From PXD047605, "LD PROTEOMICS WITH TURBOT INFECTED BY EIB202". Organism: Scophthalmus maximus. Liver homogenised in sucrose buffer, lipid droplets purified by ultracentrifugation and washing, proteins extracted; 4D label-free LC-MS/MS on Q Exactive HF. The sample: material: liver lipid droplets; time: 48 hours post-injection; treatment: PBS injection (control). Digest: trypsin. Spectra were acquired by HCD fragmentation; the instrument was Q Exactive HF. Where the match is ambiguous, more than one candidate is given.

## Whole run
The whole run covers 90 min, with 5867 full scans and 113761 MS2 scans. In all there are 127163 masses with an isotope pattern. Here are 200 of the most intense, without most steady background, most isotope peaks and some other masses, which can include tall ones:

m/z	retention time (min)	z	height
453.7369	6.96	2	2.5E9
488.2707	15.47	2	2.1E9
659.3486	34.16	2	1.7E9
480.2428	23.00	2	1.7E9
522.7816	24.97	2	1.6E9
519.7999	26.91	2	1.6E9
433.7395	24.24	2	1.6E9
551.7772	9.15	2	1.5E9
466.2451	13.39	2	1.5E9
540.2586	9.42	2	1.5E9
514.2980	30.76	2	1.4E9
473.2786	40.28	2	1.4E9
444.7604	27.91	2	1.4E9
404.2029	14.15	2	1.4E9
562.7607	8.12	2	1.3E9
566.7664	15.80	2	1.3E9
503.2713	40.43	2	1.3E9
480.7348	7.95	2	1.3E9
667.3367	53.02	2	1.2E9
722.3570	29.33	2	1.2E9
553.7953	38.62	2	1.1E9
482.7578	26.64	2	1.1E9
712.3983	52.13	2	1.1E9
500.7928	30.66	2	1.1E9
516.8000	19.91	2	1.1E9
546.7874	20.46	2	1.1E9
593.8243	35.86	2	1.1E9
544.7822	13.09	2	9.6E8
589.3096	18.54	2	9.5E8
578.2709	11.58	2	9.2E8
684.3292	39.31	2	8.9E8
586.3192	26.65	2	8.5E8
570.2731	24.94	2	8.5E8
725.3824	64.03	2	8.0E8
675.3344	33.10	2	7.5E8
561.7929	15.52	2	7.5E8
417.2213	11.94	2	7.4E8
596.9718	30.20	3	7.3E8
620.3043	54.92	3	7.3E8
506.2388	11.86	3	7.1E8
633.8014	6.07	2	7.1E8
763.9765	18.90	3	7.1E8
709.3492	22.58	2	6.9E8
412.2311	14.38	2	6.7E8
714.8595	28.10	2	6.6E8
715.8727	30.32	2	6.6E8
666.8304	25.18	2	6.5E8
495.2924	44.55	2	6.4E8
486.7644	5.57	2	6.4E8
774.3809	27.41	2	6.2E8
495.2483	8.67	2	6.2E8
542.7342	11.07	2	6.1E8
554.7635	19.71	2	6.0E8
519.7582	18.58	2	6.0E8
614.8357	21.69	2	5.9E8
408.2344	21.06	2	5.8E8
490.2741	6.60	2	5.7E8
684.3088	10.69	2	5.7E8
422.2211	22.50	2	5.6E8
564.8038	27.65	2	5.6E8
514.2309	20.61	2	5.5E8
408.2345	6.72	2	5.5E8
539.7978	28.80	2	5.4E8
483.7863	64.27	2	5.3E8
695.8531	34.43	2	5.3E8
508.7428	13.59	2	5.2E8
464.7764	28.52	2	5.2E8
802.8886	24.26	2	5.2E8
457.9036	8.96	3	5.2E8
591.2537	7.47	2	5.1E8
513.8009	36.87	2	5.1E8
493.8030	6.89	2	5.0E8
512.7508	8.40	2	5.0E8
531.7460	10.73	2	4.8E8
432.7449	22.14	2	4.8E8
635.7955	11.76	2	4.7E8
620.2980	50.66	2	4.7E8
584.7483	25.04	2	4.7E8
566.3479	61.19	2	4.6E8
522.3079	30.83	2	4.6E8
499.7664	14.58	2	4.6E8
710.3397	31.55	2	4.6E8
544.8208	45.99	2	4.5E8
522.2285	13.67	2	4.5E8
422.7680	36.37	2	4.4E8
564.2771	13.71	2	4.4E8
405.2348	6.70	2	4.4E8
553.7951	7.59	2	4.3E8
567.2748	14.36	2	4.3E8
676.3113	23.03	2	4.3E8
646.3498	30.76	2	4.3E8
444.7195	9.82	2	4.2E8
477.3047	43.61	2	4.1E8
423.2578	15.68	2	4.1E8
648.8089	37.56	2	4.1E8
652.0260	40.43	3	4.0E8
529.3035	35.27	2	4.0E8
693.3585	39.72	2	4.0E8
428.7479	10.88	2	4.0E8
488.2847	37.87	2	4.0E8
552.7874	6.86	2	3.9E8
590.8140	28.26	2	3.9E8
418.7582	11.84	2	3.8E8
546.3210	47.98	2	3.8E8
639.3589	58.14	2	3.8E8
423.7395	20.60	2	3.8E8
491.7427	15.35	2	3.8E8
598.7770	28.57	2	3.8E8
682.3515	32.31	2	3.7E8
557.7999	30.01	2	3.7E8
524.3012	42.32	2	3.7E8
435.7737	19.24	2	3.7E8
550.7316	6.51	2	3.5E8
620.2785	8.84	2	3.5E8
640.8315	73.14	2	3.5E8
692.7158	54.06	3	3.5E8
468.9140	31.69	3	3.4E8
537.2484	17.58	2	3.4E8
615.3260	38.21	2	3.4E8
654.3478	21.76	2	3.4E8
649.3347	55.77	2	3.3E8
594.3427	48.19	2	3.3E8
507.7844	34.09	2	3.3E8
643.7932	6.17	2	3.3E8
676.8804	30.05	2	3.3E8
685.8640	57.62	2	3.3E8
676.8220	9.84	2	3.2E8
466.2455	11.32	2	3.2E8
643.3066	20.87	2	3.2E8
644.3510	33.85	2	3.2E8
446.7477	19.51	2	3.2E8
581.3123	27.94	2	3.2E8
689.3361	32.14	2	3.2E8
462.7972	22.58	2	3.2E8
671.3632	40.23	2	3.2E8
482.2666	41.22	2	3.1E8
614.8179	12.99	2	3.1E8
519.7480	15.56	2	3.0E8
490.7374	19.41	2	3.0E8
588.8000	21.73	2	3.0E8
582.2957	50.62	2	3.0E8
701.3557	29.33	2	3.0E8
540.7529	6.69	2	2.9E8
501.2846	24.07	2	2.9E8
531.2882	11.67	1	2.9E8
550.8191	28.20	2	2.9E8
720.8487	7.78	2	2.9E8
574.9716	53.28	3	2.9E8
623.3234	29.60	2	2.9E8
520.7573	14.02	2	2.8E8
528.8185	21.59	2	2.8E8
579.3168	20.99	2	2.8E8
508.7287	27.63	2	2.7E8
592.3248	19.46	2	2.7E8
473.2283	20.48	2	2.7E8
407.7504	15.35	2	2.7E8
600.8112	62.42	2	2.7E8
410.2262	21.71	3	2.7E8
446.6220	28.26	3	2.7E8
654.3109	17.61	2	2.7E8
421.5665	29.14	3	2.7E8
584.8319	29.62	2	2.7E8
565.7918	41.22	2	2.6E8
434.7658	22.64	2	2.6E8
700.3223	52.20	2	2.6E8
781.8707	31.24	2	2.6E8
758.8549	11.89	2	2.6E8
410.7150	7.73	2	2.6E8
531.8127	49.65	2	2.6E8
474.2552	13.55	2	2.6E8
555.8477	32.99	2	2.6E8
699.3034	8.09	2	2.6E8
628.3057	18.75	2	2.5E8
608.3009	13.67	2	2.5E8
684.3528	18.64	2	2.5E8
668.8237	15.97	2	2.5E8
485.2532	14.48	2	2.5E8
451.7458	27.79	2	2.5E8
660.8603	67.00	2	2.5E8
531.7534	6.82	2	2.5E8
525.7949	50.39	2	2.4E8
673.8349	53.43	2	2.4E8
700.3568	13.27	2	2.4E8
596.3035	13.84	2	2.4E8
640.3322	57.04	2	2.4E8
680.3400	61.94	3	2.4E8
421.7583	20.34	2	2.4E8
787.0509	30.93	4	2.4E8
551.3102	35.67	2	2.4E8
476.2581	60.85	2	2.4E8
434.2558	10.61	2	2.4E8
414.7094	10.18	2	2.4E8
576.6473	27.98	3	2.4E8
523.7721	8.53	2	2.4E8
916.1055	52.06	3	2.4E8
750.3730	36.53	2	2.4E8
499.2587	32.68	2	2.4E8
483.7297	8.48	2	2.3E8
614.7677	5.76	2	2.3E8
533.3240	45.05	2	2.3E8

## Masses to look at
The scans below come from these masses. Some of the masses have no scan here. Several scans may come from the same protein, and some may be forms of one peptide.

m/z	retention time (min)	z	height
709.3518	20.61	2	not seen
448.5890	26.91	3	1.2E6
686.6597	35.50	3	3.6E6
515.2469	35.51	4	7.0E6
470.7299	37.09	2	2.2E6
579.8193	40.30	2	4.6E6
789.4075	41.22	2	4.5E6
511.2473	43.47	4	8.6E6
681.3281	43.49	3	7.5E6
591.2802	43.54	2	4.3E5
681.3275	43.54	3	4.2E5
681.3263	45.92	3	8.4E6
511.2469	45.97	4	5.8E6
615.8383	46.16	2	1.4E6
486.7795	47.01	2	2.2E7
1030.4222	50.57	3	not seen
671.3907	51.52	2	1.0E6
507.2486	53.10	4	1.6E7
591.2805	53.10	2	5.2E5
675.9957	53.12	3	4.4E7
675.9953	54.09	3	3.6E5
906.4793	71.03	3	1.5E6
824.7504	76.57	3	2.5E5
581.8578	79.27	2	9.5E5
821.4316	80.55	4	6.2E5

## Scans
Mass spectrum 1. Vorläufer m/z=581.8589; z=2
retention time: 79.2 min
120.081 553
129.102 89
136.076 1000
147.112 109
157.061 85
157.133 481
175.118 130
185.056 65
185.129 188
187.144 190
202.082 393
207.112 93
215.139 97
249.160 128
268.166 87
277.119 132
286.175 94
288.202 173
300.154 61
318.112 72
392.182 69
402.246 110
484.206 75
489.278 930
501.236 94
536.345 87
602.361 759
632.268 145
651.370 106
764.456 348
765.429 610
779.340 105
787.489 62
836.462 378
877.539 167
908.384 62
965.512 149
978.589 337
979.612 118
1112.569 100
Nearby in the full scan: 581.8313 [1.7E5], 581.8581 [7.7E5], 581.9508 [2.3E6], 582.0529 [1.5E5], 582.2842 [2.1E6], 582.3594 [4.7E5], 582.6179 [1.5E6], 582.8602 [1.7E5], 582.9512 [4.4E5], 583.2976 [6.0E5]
Top candidate: ALTLLDYLLK
Match confidence: low, 50%
Runners-up: ALTLLDYLIK (low, 50%)
Mass alone cannot separate the I and L versions.
Ions assigned, assuming the first: 147.112: y1 | 536.345: y4 | 651.370: y5 | 764.456: y6 | 877.539: y7 | 978.589: y8 | 185.129: b2 | 286.175: b3 | 129.102: y1-18 | 268.166: b3-18 | 157.133: a2 | 392.182: internal-LDY | 136.076: imm. Y
Probably co-isolated: SNIDAMFEAYISNLR, 3+, precursor 581.95. Ions: 175.118: y1 | 202.082: b2 | 288.202: y2 | 402.246: y3 | 489.278: y4 | 602.361: y5 | 632.268: b6 | 765.429: y6 | 779.340: b7 | 836.462: y7 | 908.384: b8 | 1112.569: y9

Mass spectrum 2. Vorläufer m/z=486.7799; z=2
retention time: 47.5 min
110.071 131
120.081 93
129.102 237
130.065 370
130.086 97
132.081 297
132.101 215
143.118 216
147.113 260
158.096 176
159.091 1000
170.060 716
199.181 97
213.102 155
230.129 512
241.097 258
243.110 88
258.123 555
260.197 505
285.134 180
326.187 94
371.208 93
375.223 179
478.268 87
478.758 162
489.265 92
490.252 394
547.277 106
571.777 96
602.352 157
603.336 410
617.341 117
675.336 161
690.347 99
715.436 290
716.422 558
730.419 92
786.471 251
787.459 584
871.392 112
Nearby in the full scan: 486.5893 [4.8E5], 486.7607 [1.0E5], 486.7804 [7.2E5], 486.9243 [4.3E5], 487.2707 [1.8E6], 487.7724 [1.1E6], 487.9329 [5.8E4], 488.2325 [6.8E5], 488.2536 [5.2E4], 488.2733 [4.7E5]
Top candidate: not identified

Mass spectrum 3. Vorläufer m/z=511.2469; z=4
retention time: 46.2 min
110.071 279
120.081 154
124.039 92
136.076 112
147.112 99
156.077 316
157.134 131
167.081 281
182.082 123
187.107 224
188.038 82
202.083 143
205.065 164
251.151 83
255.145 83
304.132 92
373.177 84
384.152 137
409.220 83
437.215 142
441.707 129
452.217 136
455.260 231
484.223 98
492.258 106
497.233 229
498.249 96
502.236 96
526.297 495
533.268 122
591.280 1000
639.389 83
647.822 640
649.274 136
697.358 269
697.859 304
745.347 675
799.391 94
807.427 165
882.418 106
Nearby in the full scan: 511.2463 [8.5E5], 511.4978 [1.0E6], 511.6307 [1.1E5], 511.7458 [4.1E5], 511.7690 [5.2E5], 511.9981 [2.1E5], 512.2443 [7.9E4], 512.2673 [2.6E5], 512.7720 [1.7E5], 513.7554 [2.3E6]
Top candidate: EMALGM[Oxidation]VIGELHPDDRDK
Match confidence: very high, 98%
Ions assigned: 147.112: y1 | 533.268: y4 | 745.347: y6 | 373.177: y6^2 | 882.418: y7 | 441.707: y7^2 | 498.249: y8^2 | 591.280: y10^2 | 647.822: y11^2 | 697.358: y12^2 | 799.391: y14^2 | 502.236: b5 | 649.274: b6 | 484.223: b5-18 | 304.132: a3 | 205.065: internal-GM[Oxidation] | 251.151: internal-LH | 437.215: internal-GELH | 110.071: imm. H | 697.859: y12^2 isotope

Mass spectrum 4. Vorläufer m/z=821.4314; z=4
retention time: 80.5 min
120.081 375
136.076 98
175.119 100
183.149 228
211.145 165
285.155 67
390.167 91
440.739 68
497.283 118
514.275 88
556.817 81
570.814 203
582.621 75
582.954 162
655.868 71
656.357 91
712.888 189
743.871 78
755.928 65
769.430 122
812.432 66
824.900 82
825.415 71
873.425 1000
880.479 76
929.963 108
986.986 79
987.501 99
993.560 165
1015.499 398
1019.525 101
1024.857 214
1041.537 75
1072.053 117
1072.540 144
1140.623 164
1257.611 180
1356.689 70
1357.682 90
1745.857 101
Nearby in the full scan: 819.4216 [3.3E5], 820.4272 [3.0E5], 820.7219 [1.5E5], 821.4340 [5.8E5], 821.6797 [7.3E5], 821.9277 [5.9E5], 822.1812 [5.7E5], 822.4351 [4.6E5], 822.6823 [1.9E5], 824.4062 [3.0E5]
Top candidate: LPPRPPYTAFLGNLPYEVSEESIKDFFR
Match confidence: high, 90%
Ions assigned: 175.119: y1 | 1041.537: y8 | 1257.611: y10 | 1356.689: y11 | 824.900: y13^2 | 1745.857: y14 | 873.425: y14^2 | 582.621: y14^3 | 929.963: y15^2 | 986.986: y16^2 | 1015.499: y17^2 | 1072.053: y18^2 | 1024.857: y26^3 | 211.145: b2 | 993.560: b9 | 497.283: b9^2 | 1140.623: b10 | 570.814: b10^2 | 655.868: b12^2 | 712.888: b13^2 | 769.430: b14^2 | 183.149: a2 | 285.155: internal-LGN | 390.167: internal-PYE | 514.275: internal-RPPY | 120.081: imm. F | 136.076: imm. Y | 1357.682: y11 isotope

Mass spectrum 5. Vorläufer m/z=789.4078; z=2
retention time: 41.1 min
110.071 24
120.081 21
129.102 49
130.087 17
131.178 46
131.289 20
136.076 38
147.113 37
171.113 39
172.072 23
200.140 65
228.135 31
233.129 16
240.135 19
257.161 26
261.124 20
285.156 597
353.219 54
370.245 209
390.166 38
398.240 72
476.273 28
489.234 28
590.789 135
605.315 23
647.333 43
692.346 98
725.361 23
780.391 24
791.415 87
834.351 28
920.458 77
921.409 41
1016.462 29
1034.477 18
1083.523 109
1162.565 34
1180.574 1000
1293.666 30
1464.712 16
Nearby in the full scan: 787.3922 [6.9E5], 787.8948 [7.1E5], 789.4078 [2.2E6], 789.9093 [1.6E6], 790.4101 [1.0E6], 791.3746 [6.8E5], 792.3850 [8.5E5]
Top candidate: LGNLPYEVSEESIK
Match confidence: very high, 99%
Ions assigned: 147.113: y1 | 476.273: y4 | 605.315: y5 | 692.346: y6 | 791.415: y7 | 920.458: y8 | 1083.523: y9 | 1180.574: y10 | 590.789: y10^2 | 1293.666: y11 | 647.333: y11^2 | 1464.712: y13 | 171.113: b2 | 285.156: b3 | 398.240: b4 | 129.102: y1-18 | 130.087: y1-17 | 1162.565: y10-18 | 257.161: a3 | 370.245: a4 | 172.072: internal-GN | 200.140: internal-NL-28 | 228.135: internal-NL | 233.129: internal-PY-28 | 261.124: internal-PY | 390.166: internal-PYE | 489.234: internal-PYEV | 136.076: imm. Y

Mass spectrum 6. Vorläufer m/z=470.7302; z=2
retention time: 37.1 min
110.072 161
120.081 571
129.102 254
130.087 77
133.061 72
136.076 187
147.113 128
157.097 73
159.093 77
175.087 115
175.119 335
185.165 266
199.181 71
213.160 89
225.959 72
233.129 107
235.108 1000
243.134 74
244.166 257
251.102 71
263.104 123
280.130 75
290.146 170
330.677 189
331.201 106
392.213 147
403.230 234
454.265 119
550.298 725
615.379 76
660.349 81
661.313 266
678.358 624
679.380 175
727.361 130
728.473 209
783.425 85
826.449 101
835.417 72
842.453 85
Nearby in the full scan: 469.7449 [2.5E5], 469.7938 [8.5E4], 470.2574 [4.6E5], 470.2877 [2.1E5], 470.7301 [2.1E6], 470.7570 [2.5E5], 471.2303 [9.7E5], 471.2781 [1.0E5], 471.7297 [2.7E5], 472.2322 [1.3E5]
Top candidate: DFQFIDR
Match confidence: very high, 98%
Ions assigned: 175.119: y1 | 290.146: y2 | 403.230: y3 | 550.298: y4 | 678.358: y5 | 263.104: b2 | 660.349: y5-18 | 330.677: y5-18^2 | 235.108: a2 | 120.081: imm. F

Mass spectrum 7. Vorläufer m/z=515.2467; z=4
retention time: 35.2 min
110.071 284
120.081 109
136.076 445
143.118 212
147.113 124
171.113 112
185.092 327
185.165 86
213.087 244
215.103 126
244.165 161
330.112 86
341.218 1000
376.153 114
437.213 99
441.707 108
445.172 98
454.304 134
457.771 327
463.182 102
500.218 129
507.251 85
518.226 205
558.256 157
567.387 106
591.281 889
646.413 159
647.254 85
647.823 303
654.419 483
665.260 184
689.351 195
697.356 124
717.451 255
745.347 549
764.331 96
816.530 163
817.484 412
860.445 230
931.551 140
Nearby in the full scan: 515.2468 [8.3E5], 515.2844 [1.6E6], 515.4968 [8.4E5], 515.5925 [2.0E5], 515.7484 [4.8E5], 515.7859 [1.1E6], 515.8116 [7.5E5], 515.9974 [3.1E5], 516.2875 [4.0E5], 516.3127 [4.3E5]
Relative to scan 3, this peptide measures about 16.00 Da heavier. The peaks in common include that scan's y1, y6, y7^2, y10^2, y11^2 and y12^2. Moved by the same mass: scan 3's b5 to 518.226, b6 to 665.260.
Top candidate: EM[Oxidation]ALGM[Oxidation]VIGELHPDDRDK
Match confidence: high, 90%
Ions assigned: 147.113: y1 | 745.347: y6 | 441.707: y7^2 | 591.281: y10^2 | 647.823: y11^2 | 697.356: y12^2 | 518.226: b5 | 665.260: b6 | 764.331: b7 | 330.112: b3-18 | 500.218: b5-18 | 647.254: b6-18 | 437.213: internal-GELH | 110.071: imm. H
Probably co-isolated: DPYSILPPK, 2+, precursor 515.28. Ions: 213.087: b2 | 244.165: y2 | 341.218: y3 | 376.153: b3 | 454.304: y4 | 463.182: b4 | 567.387: y5 | 654.419: y6 | 689.351: b6 | 817.484: y7

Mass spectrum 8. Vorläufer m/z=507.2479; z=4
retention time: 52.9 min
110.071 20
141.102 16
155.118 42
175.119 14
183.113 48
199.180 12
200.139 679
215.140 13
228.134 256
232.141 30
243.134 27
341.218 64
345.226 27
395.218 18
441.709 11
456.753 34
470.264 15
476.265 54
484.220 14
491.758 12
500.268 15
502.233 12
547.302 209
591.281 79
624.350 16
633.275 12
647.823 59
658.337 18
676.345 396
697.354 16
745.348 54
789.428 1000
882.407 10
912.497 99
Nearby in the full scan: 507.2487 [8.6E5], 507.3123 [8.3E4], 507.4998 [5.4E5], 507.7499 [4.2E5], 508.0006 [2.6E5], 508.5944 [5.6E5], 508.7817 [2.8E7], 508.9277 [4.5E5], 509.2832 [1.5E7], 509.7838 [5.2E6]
Compared with scan 3, this peptide measures about 16.00 Da lighter. Recurring here: scan 3's b5, y6, y7, y7^2, y10^2, y11^2 and y12^2. Shifted by that mass: that scan's b6 to 633.275.
Top candidate: EMALGMVIGELHPDDRDK
Match confidence: high, 90%
Ions assigned: 745.348: y6 | 882.407: y7 | 441.709: y7^2 | 591.281: y10^2 | 647.823: y11^2 | 697.354: y12^2 | 502.233: b5 | 633.275: b6 | 484.220: b5-18 | 110.071: imm. H

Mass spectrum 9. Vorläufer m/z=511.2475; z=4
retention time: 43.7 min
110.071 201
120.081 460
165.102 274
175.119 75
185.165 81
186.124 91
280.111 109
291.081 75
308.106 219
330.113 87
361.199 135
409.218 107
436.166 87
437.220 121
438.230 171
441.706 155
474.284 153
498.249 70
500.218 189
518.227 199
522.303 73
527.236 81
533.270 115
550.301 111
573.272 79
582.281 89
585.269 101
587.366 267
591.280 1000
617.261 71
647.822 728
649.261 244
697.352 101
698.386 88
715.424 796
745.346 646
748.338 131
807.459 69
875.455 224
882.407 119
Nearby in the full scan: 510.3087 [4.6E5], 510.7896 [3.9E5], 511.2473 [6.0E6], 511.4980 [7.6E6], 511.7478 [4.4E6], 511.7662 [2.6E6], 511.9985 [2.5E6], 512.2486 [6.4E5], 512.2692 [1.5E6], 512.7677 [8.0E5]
Same precursor as scan 3, but 2 min earlier. A modification may sit on another residue here, which would move the fragments between the two sites. Recurring here: scan 3's y4, y6, y7, y7^2, y8^2, y10^2, y11^2 and y12^2.
Top candidate: EM[Oxidation]ALGMVIGELHPDDRDK
Match confidence: high, 90%
Ions assigned: 533.270: y4 | 745.346: y6 | 882.407: y7 | 441.706: y7^2 | 498.249: y8^2 | 591.280: y10^2 | 647.822: y11^2 | 697.352: y12^2 | 518.227: b5 | 649.261: b6 | 748.338: b7 | 582.281: y10-18^2 | 330.113: b3-18 | 500.218: b5-18 | 585.269: b6-64 | 110.071: imm. H

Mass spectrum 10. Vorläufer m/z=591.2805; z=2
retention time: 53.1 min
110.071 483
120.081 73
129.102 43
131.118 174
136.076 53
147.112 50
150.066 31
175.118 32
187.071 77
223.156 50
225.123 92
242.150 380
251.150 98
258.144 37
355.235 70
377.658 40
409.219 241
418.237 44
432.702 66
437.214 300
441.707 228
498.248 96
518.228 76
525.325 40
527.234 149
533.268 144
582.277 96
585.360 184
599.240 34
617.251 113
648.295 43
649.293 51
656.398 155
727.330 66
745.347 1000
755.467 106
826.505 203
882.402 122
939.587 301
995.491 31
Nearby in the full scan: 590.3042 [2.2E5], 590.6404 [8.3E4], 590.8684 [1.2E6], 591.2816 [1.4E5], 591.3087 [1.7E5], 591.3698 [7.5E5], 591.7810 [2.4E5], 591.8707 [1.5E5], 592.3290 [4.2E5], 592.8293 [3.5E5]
Compared with scan 8, this peptide measures about 844.42 Da lighter. The two peak together, so the shorter may have broken off the longer in the ion source. The peaks in common include that scan's y6, y7 and y7^2.
Top candidate: GELHPDDRDK
Match confidence: very high, 99%
Ions assigned: 147.112: y1 | 418.237: y3 | 533.268: y4 | 648.295: y5 | 745.347: y6 | 882.402: y7 | 441.707: y7^2 | 995.491: y8 | 498.248: y8^2 | 187.071: b2 | 437.214: b4 | 649.293: b6 | 518.228: b9^2 | 129.102: y1-18 | 727.330: y6-18 | 432.702: y7-18^2 | 409.219: a4 | 582.277: parent-18^2 | 223.156: internal-LH-28 | 251.150: internal-LH | 599.240: internal-PDDRD | 110.071: imm. H

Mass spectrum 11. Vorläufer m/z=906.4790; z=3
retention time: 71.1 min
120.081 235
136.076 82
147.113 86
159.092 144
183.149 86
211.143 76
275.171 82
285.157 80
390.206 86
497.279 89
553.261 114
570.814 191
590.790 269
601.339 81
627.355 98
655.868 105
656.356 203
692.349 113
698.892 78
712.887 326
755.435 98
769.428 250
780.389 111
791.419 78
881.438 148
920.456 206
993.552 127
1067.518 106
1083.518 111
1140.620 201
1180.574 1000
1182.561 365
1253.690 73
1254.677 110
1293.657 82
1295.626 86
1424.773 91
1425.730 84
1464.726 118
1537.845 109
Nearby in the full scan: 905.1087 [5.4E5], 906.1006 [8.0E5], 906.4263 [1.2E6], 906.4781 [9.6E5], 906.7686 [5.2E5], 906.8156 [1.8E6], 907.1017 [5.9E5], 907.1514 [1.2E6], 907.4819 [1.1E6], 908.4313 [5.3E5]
Compared with scan 4, the neutral mass is about 565.28 Da lighter. The peaks in common include that scan's b2, b9, b9^2, b10, b10^2, b12^2, b13^2 and b14^2. Moved by the same mass, divided by the ion's charge: that scan's y11 to 791.419 (y7 here), y14 to 1180.574 (y10 here), y14^2 to 590.790 (y10^2 here).
Top candidate: LPPRPPYTAFLGNLPYEVSEESIK
Match confidence: very high, 99%
Ions assigned: 147.113: y1 | 692.349: y6 | 791.419: y7 | 920.456: y8 | 1083.518: y9 | 1180.574: y10 | 590.790: y10^2 | 1293.657: y11 | 1464.726: y13 | 211.143: b2 | 993.552: b9 | 497.279: b9^2 | 1140.620: b10 | 570.814: b10^2 | 627.355: b11^2 | 655.868: b12^2 | 1424.773: b13 | 712.887: b13^2 | 1537.845: b14 | 769.428: b14^2 | 183.149: a2 | 285.157: internal-LGN | 120.081: imm. F | 136.076: imm. Y

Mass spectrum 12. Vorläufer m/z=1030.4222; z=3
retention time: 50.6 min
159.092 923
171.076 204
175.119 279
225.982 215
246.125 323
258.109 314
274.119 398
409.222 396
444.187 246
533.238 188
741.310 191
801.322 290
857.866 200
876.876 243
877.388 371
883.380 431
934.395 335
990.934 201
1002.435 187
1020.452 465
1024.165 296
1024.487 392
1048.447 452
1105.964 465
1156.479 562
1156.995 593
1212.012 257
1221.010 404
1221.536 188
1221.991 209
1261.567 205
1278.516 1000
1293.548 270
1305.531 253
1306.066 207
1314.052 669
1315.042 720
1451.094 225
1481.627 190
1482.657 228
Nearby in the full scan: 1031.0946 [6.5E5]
Top candidate: STSWADETDDLDGDVSTSWHTEEDSFR with an M+1 precursor
Match confidence: very high, 99%
Ions assigned: 175.119: y1 | 409.222: y3 | 883.380: y7 | 1020.452: y8 | 1293.548: y10 | 1481.627: y12 | 741.310: y12^2 | 876.876: y15^2 | 934.395: y16^2 | 990.934: y17^2 | 1048.447: y18^2 | 1105.964: y19^2 | 1156.479: y20^2 | 1221.010: y21^2 | 1278.516: y22^2 | 1314.052: y23^2 | 533.238: b5 | 1002.435: y8-18 | 1212.012: y21-18^2 | 1305.531: y23-17^2 | 171.076: b2-18 | 258.109: b3-18 | 444.187: b4-18 | 246.125: internal-SW-28 | 274.119: internal-SW | 159.092: imm. W

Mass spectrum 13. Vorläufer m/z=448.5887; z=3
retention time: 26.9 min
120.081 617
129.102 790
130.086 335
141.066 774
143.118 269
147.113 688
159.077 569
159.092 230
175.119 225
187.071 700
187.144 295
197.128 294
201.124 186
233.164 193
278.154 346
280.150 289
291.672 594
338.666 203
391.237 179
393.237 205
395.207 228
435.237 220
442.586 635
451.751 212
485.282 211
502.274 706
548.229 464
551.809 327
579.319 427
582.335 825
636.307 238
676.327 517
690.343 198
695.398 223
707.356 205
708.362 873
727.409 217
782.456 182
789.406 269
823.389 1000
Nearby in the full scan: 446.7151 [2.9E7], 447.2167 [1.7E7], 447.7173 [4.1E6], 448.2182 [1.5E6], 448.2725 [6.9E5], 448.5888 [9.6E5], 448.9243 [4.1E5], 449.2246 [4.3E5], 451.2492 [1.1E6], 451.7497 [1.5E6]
Top candidate: QLVTLLKDEER
Match confidence: very high, 99%
Ions assigned: 175.119: y1 | 548.229: y4 | 676.327: y5 | 338.666: y5^2 | 789.406: y6 | 395.207: y6^2 | 451.751: y7^2 | 502.274: y8^2 | 551.809: y9^2 | 442.586: parent-18^3

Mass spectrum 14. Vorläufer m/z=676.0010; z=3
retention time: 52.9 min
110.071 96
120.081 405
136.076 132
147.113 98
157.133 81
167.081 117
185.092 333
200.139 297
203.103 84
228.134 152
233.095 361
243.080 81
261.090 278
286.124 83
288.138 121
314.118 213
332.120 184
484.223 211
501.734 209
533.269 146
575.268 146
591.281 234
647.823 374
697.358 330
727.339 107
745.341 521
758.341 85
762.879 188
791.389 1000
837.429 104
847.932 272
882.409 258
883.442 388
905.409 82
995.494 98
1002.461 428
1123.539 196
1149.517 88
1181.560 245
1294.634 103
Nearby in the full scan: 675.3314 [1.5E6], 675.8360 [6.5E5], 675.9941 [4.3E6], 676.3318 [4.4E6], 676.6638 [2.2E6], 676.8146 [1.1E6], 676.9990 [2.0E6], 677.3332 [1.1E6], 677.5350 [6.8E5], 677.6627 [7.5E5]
The same neutral mass as scan 8, at another charge and at about the same time. Shared peaks include that scan's y6, y7, y10^2, y11^2 and y12^2.
Top candidate: EMALGMVIGELHPDDRDK
Match confidence: high, 90%
Ions assigned: 147.113: y1 | 533.269: y4 | 745.341: y6 | 882.409: y7 | 995.494: y8 | 1181.560: y10 | 591.281: y10^2 | 1294.634: y11 | 647.823: y11^2 | 697.358: y12^2 | 762.879: y13^2 | 791.389: y14^2 | 847.932: y15^2 | 883.442: y16^2 | 261.090: b2 | 727.339: y6-18 | 243.080: b2-18 | 314.118: b3-18 | 484.223: b5-18 | 233.095: a2 | 288.138: internal-GMV | 110.071: imm. H

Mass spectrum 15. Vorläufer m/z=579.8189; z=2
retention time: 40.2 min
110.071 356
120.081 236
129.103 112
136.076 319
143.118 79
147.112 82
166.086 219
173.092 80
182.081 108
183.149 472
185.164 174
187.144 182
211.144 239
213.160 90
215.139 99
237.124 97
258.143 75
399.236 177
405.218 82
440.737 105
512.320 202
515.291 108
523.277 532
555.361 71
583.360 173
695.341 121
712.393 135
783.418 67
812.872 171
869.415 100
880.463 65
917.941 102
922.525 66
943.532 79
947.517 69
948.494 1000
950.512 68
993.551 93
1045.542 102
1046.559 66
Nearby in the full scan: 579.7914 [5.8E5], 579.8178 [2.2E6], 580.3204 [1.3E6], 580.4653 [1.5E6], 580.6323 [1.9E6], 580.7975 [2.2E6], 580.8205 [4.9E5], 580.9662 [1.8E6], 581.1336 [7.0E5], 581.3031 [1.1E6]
Top candidate: LPPRPPYTAF
Match confidence: very high, 98%
Ions assigned: 166.086: y1 | 237.124: y2 | 695.341: y6 | 948.494: y8 | 1045.542: y9 | 523.277: y9^2 | 211.144: b2 | 993.551: b9 | 183.149: a2 | 173.092: internal-TA | 120.081: imm. F | 136.076: imm. Y

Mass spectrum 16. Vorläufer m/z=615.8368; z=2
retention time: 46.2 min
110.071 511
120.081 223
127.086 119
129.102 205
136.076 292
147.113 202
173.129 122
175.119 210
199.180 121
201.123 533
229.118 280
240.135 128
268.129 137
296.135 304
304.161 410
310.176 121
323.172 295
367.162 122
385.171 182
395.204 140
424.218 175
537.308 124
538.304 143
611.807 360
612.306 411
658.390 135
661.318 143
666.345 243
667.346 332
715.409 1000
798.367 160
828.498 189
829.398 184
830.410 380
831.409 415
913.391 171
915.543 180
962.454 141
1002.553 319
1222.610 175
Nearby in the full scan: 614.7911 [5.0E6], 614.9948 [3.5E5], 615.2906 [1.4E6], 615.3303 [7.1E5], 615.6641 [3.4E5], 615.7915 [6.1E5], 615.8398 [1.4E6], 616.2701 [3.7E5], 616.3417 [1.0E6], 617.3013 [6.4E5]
Top candidate: DLSSIGSSLPVR
Match confidence: very high, 99%
Ions assigned: 175.119: y1 | 658.390: y6 | 715.409: y7 | 828.498: y8 | 915.543: y9 | 1002.553: y10 | 229.118: b2 | 385.171: b4-18 | 201.123: a2

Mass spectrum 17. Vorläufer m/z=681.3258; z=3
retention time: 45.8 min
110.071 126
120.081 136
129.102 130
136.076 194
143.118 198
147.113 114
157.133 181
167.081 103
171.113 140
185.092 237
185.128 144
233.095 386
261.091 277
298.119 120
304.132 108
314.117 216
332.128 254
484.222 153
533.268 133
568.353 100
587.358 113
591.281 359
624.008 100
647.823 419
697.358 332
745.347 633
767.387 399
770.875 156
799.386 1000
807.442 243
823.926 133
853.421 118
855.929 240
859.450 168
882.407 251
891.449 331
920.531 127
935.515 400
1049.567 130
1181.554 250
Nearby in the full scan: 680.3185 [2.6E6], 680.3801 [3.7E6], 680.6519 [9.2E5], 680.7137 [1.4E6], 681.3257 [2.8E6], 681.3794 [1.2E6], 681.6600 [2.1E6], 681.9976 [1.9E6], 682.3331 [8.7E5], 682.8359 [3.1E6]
The same neutral mass as scan 3, at another charge and at about the same time. Shared peaks include that scan's y1, y4, y6, y7, y10^2, y11^2, y12^2 and y14^2.
Top candidate: EMALGM[Oxidation]VIGELHPDDRDK
Match confidence: very high, 99%
Ions assigned: 147.113: y1 | 533.268: y4 | 745.347: y6 | 882.407: y7 | 1181.554: y10 | 591.281: y10^2 | 647.823: y11^2 | 697.358: y12^2 | 770.875: y13^2 | 799.386: y14^2 | 855.929: y15^2 | 891.449: y16^2 | 261.091: b2 | 332.128: b3 | 129.102: y1-18 | 767.387: y14-64^2 | 823.926: y15-64^2 | 859.450: y16-64^2 | 314.117: b3-18 | 484.222: b5-18 | 233.095: a2 | 304.132: a3 | 143.118: internal-LG-28 | 157.133: internal-AL-28 | 171.113: internal-LG | 185.128: internal-AL | 110.071: imm. H

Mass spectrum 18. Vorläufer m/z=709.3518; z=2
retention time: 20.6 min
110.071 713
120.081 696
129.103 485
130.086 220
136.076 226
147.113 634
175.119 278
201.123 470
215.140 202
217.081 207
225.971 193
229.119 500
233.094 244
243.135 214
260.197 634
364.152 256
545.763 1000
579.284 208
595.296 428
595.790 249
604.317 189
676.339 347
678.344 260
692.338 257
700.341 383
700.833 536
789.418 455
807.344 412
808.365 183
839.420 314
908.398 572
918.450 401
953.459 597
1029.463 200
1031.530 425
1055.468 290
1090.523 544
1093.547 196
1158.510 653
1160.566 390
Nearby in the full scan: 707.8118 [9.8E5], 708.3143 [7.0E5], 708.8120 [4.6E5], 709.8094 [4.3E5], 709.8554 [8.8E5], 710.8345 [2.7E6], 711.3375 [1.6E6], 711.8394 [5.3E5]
Top candidate: N[Deamidated]IVHNYSEAEIK
Match confidence: very high, 98%
Ions assigned: 147.113: y1 | 260.197: y2 | 839.420: y7 | 953.459: y8 | 1090.523: y9 | 545.763: y9^2 | 595.296: y10^2 | 229.119: b2 | 579.284: b5 | 1029.463: b9 | 1158.510: b10 | 129.103: y1-18 | 130.086: y1-17 | 201.123: a2 | 700.341: parent-18^2 | 700.833: parent-17^2 | 215.140: internal-EI-28 | 217.081: internal-SE | 243.135: internal-EI | 110.071: imm. H | 136.076: imm. Y

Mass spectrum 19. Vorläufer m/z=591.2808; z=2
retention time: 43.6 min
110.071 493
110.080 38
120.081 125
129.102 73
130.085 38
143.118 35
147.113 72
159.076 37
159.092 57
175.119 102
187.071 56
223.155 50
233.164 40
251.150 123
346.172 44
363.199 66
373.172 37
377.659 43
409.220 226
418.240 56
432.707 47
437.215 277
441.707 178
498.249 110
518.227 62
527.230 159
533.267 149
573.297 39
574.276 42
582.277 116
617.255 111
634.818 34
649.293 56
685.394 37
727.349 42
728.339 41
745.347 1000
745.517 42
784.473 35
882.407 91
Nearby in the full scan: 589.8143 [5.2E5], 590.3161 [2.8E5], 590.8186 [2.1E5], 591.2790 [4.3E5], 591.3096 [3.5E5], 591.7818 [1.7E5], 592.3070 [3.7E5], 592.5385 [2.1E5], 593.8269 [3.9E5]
Same precursor as scan 10, but 10 min earlier. Recurring here: that scan's b9^2, y1, y3, y4, y6, y7, y7^2 and y8^2.
Top candidate: GELHPDDRDK
Match confidence: very high, 99%
Ions assigned: 147.113: y1 | 418.240: y3 | 533.267: y4 | 745.347: y6 | 882.407: y7 | 441.707: y7^2 | 498.249: y8^2 | 187.071: b2 | 437.215: b4 | 649.293: b6 | 518.227: b9^2 | 129.102: y1-18 | 130.085: y1-17 | 159.076: a2 | 409.220: a4 | 582.277: parent-18^2 | 223.155: internal-LH-28 | 251.150: internal-LH | 110.071: imm. H

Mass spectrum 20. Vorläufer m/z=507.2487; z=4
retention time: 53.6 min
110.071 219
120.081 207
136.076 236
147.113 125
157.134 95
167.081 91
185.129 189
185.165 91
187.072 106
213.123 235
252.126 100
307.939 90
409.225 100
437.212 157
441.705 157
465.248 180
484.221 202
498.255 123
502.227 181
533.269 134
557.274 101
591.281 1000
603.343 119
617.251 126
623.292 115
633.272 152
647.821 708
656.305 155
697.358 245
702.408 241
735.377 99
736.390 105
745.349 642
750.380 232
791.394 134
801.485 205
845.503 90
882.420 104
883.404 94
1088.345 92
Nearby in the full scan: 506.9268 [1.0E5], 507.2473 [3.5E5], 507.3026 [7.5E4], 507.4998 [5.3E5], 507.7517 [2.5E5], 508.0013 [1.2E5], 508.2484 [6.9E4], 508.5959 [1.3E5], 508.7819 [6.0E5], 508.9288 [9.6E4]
Same precursor as scan 8. Shared peaks include that scan's b5, b6, y6, y7, y7^2, y10^2, y11^2 and y12^2.
Top candidate: EMALGMVIGELHPDDRDK
Match confidence: very high, 99%
Ions assigned: 147.113: y1 | 533.269: y4 | 745.349: y6 | 882.420: y7 | 441.705: y7^2 | 498.255: y8^2 | 591.281: y10^2 | 647.821: y11^2 | 697.358: y12^2 | 465.248: y12^3 | 791.394: y14^2 | 502.227: b5 | 633.272: b6 | 484.221: b5-18 | 157.134: internal-AL-28 | 185.129: internal-AL | 187.072: internal-GE | 437.212: internal-GELH | 110.071: imm. H

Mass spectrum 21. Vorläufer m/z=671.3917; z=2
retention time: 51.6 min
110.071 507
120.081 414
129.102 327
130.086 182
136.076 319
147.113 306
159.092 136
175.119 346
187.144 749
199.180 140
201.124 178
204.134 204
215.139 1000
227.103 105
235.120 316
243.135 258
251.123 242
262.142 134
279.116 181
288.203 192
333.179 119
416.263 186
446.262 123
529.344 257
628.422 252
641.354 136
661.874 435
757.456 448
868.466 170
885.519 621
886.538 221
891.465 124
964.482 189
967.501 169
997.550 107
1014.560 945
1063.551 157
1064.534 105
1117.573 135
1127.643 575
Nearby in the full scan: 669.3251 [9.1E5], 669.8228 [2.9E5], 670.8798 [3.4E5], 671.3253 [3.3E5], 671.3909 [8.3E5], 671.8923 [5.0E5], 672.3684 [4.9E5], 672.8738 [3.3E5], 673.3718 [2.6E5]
Top candidate: TLIEQEVLQIR
Match confidence: very high, 99%
Ions assigned: 175.119: y1 | 288.203: y2 | 416.263: y3 | 529.344: y4 | 628.422: y5 | 757.456: y6 | 885.519: y7 | 1014.560: y8 | 1127.643: y9 | 215.139: b2 | 187.144: a2 | 243.135: internal-IE

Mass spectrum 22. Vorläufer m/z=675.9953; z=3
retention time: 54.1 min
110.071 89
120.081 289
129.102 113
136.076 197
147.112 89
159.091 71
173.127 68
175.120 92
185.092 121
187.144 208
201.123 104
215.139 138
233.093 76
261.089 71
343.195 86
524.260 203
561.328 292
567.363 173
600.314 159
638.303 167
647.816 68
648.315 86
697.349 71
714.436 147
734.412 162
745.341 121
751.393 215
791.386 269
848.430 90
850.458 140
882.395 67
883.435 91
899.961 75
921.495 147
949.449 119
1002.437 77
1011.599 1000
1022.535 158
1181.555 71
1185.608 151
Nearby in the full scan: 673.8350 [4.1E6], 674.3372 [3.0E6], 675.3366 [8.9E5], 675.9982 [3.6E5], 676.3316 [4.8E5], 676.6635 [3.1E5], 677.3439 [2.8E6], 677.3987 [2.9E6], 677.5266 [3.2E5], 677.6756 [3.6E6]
The same neutral mass as scan 8, at another charge. Shared peaks include scan 8's y6, y7, y11^2 and y12^2.
Top candidate: EMALGMVIGELHPDDRDK
Match confidence: high, 90%
Ions assigned: 147.112: y1 | 745.341: y6 | 882.395: y7 | 1181.555: y10 | 647.816: y11^2 | 697.349: y12^2 | 791.386: y14^2 | 883.435: y16^2 | 261.089: b2 | 129.102: y1-18 | 233.093: a2 | 110.071: imm. H | 648.315: y11^2 isotope

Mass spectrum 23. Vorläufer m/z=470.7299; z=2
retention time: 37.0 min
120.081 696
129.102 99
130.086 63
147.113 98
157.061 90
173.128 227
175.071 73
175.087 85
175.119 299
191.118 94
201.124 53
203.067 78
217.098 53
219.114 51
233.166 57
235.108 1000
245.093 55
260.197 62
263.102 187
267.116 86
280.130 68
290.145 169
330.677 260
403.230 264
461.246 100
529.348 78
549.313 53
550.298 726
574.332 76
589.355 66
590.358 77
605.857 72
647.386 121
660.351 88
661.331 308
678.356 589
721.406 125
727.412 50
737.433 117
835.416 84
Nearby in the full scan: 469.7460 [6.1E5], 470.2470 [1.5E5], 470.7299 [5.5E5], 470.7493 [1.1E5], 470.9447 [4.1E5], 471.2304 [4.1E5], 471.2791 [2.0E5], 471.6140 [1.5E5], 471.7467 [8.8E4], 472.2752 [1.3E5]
Same precursor as scan 6 and at about the same time. Recurring here: scan 6's b2, y1, y2, y3, y4 and y5.
Top candidate: DFQFIDR
Match confidence: very high, 99%
Ions assigned: 175.119: y1 | 290.145: y2 | 403.230: y3 | 550.298: y4 | 678.356: y5 | 263.102: b2 | 660.351: y5-18 | 661.331: y5-17 | 330.677: y5-18^2 | 245.093: b2-18 | 235.108: a2 | 120.081: imm. F

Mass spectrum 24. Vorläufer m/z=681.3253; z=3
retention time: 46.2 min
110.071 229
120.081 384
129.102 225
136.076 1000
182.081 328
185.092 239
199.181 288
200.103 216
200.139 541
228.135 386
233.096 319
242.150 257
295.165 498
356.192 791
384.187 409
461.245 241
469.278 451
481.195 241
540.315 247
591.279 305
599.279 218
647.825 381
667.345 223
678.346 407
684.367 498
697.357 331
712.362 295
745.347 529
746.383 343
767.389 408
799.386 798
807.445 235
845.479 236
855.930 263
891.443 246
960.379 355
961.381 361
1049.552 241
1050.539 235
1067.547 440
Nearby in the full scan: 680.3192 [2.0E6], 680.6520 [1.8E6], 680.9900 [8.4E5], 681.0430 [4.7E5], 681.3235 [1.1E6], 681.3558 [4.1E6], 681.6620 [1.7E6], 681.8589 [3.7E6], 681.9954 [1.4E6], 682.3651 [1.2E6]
The same precursor as scan 17 and at about the same time. Shared peaks include that scan's y6, y10^2, y11^2, y12^2, y14^2, y15^2 and y16^2.
Top candidate: EMALGM[Oxidation]VIGELHPDDRDK
Match confidence: high, 90%
Ions assigned: 745.347: y6 | 591.279: y10^2 | 647.825: y11^2 | 697.357: y12^2 | 799.386: y14^2 | 855.930: y15^2 | 891.443: y16^2 | 129.102: y1-18 | 767.389: y14-64^2 | 233.096: a2 | 242.150: internal-ALG | 110.071: imm. H

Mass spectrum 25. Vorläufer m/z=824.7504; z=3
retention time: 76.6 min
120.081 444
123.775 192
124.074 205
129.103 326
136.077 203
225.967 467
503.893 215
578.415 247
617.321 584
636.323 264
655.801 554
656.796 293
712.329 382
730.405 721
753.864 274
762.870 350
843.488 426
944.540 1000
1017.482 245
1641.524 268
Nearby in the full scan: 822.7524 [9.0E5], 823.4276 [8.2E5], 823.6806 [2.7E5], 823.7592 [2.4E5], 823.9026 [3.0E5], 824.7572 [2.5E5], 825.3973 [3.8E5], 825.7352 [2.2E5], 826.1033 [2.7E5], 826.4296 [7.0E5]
Top candidate: no confident match

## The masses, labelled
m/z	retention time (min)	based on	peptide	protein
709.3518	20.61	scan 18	N[Deamidated]IVHNYSEAEIK	epn1a
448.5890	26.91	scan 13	QLVTLLKDEER	epn1a
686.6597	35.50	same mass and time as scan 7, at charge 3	EM[Oxidation]ALGM[Oxidation]VIGELHPDDRDK	cyb5a
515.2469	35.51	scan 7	EM[Oxidation]ALGM[Oxidation]VIGELHPDDRDK	cyb5a
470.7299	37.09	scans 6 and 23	DFQFIDR	epn1a
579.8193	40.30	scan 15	LPPRPPYTAF	Eukaryotic translation initiation factor 4B (A0A2U9BGF8)
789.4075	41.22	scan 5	LGNLPYEVSEESIK	Eukaryotic translation initiation factor 4B (A0A2U9BGF8)
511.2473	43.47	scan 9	EM[Oxidation]ALGMVIGELHPDDRDK	cyb5a
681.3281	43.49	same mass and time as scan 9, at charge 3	EM[Oxidation]ALGMVIGELHPDDRDK	cyb5a
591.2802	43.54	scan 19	GELHPDDRDK	cyb5a
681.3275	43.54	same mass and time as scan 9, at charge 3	EM[Oxidation]ALGMVIGELHPDDRDK	cyb5a
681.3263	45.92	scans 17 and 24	EMALGM[Oxidation]VIGELHPDDRDK	cyb5a
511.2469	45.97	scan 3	EMALGM[Oxidation]VIGELHPDDRDK	cyb5a
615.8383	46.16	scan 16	DLSSIGSSLPVR	epn1a
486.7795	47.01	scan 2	unknown	-
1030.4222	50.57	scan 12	STSWADETDDLDGDVSTSWHTEEDSFR with an M+1 precursor	Eukaryotic translation initiation factor 4B (A0A2U9BGF8)
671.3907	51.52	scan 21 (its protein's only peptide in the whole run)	TLIEQEVLQIR	FGFR2 (rests on one peptide)
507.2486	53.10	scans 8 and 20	EMALGMVIGELHPDDRDK	cyb5a
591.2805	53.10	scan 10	GELHPDDRDK	cyb5a
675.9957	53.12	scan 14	EMALGMVIGELHPDDRDK	cyb5a
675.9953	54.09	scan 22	EMALGMVIGELHPDDRDK	cyb5a
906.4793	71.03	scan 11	LPPRPPYTAFLGNLPYEVSEESIK	Eukaryotic translation initiation factor 4B (A0A2U9BGF8)
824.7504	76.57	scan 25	unknown	-
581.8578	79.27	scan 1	ALTLLDYLLK (I or L uncertain)	a variant or close relative of epn1a
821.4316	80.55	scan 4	LPPRPPYTAFLGNLPYEVSEESIKDFFR	Eukaryotic translation initiation factor 4B (A0A2U9BGF8)

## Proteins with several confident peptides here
- Scans 1, 6, 13, 16, 18 and 23: 5 peptides of Epsin 1a (epn1a, A0A2U9AXV3) or of its close relatives.
- Scans 3, 7, 8, 9, 10, 14, 17, 19, 20, 22 and 24: 2 peptides of Cytochrome b5 (cyb5a, A0A8D3AEH7). These scans cover residues 76-93 of its 136 residues.
- Scans 4, 5, 11, 12 and 15: 5 peptides of Eukaryotic translation initiation factor 4B (SMAX5B_014361, A0A2U9BGF8). These scans cover residues 38-64 and 90-117 of its 729 residues.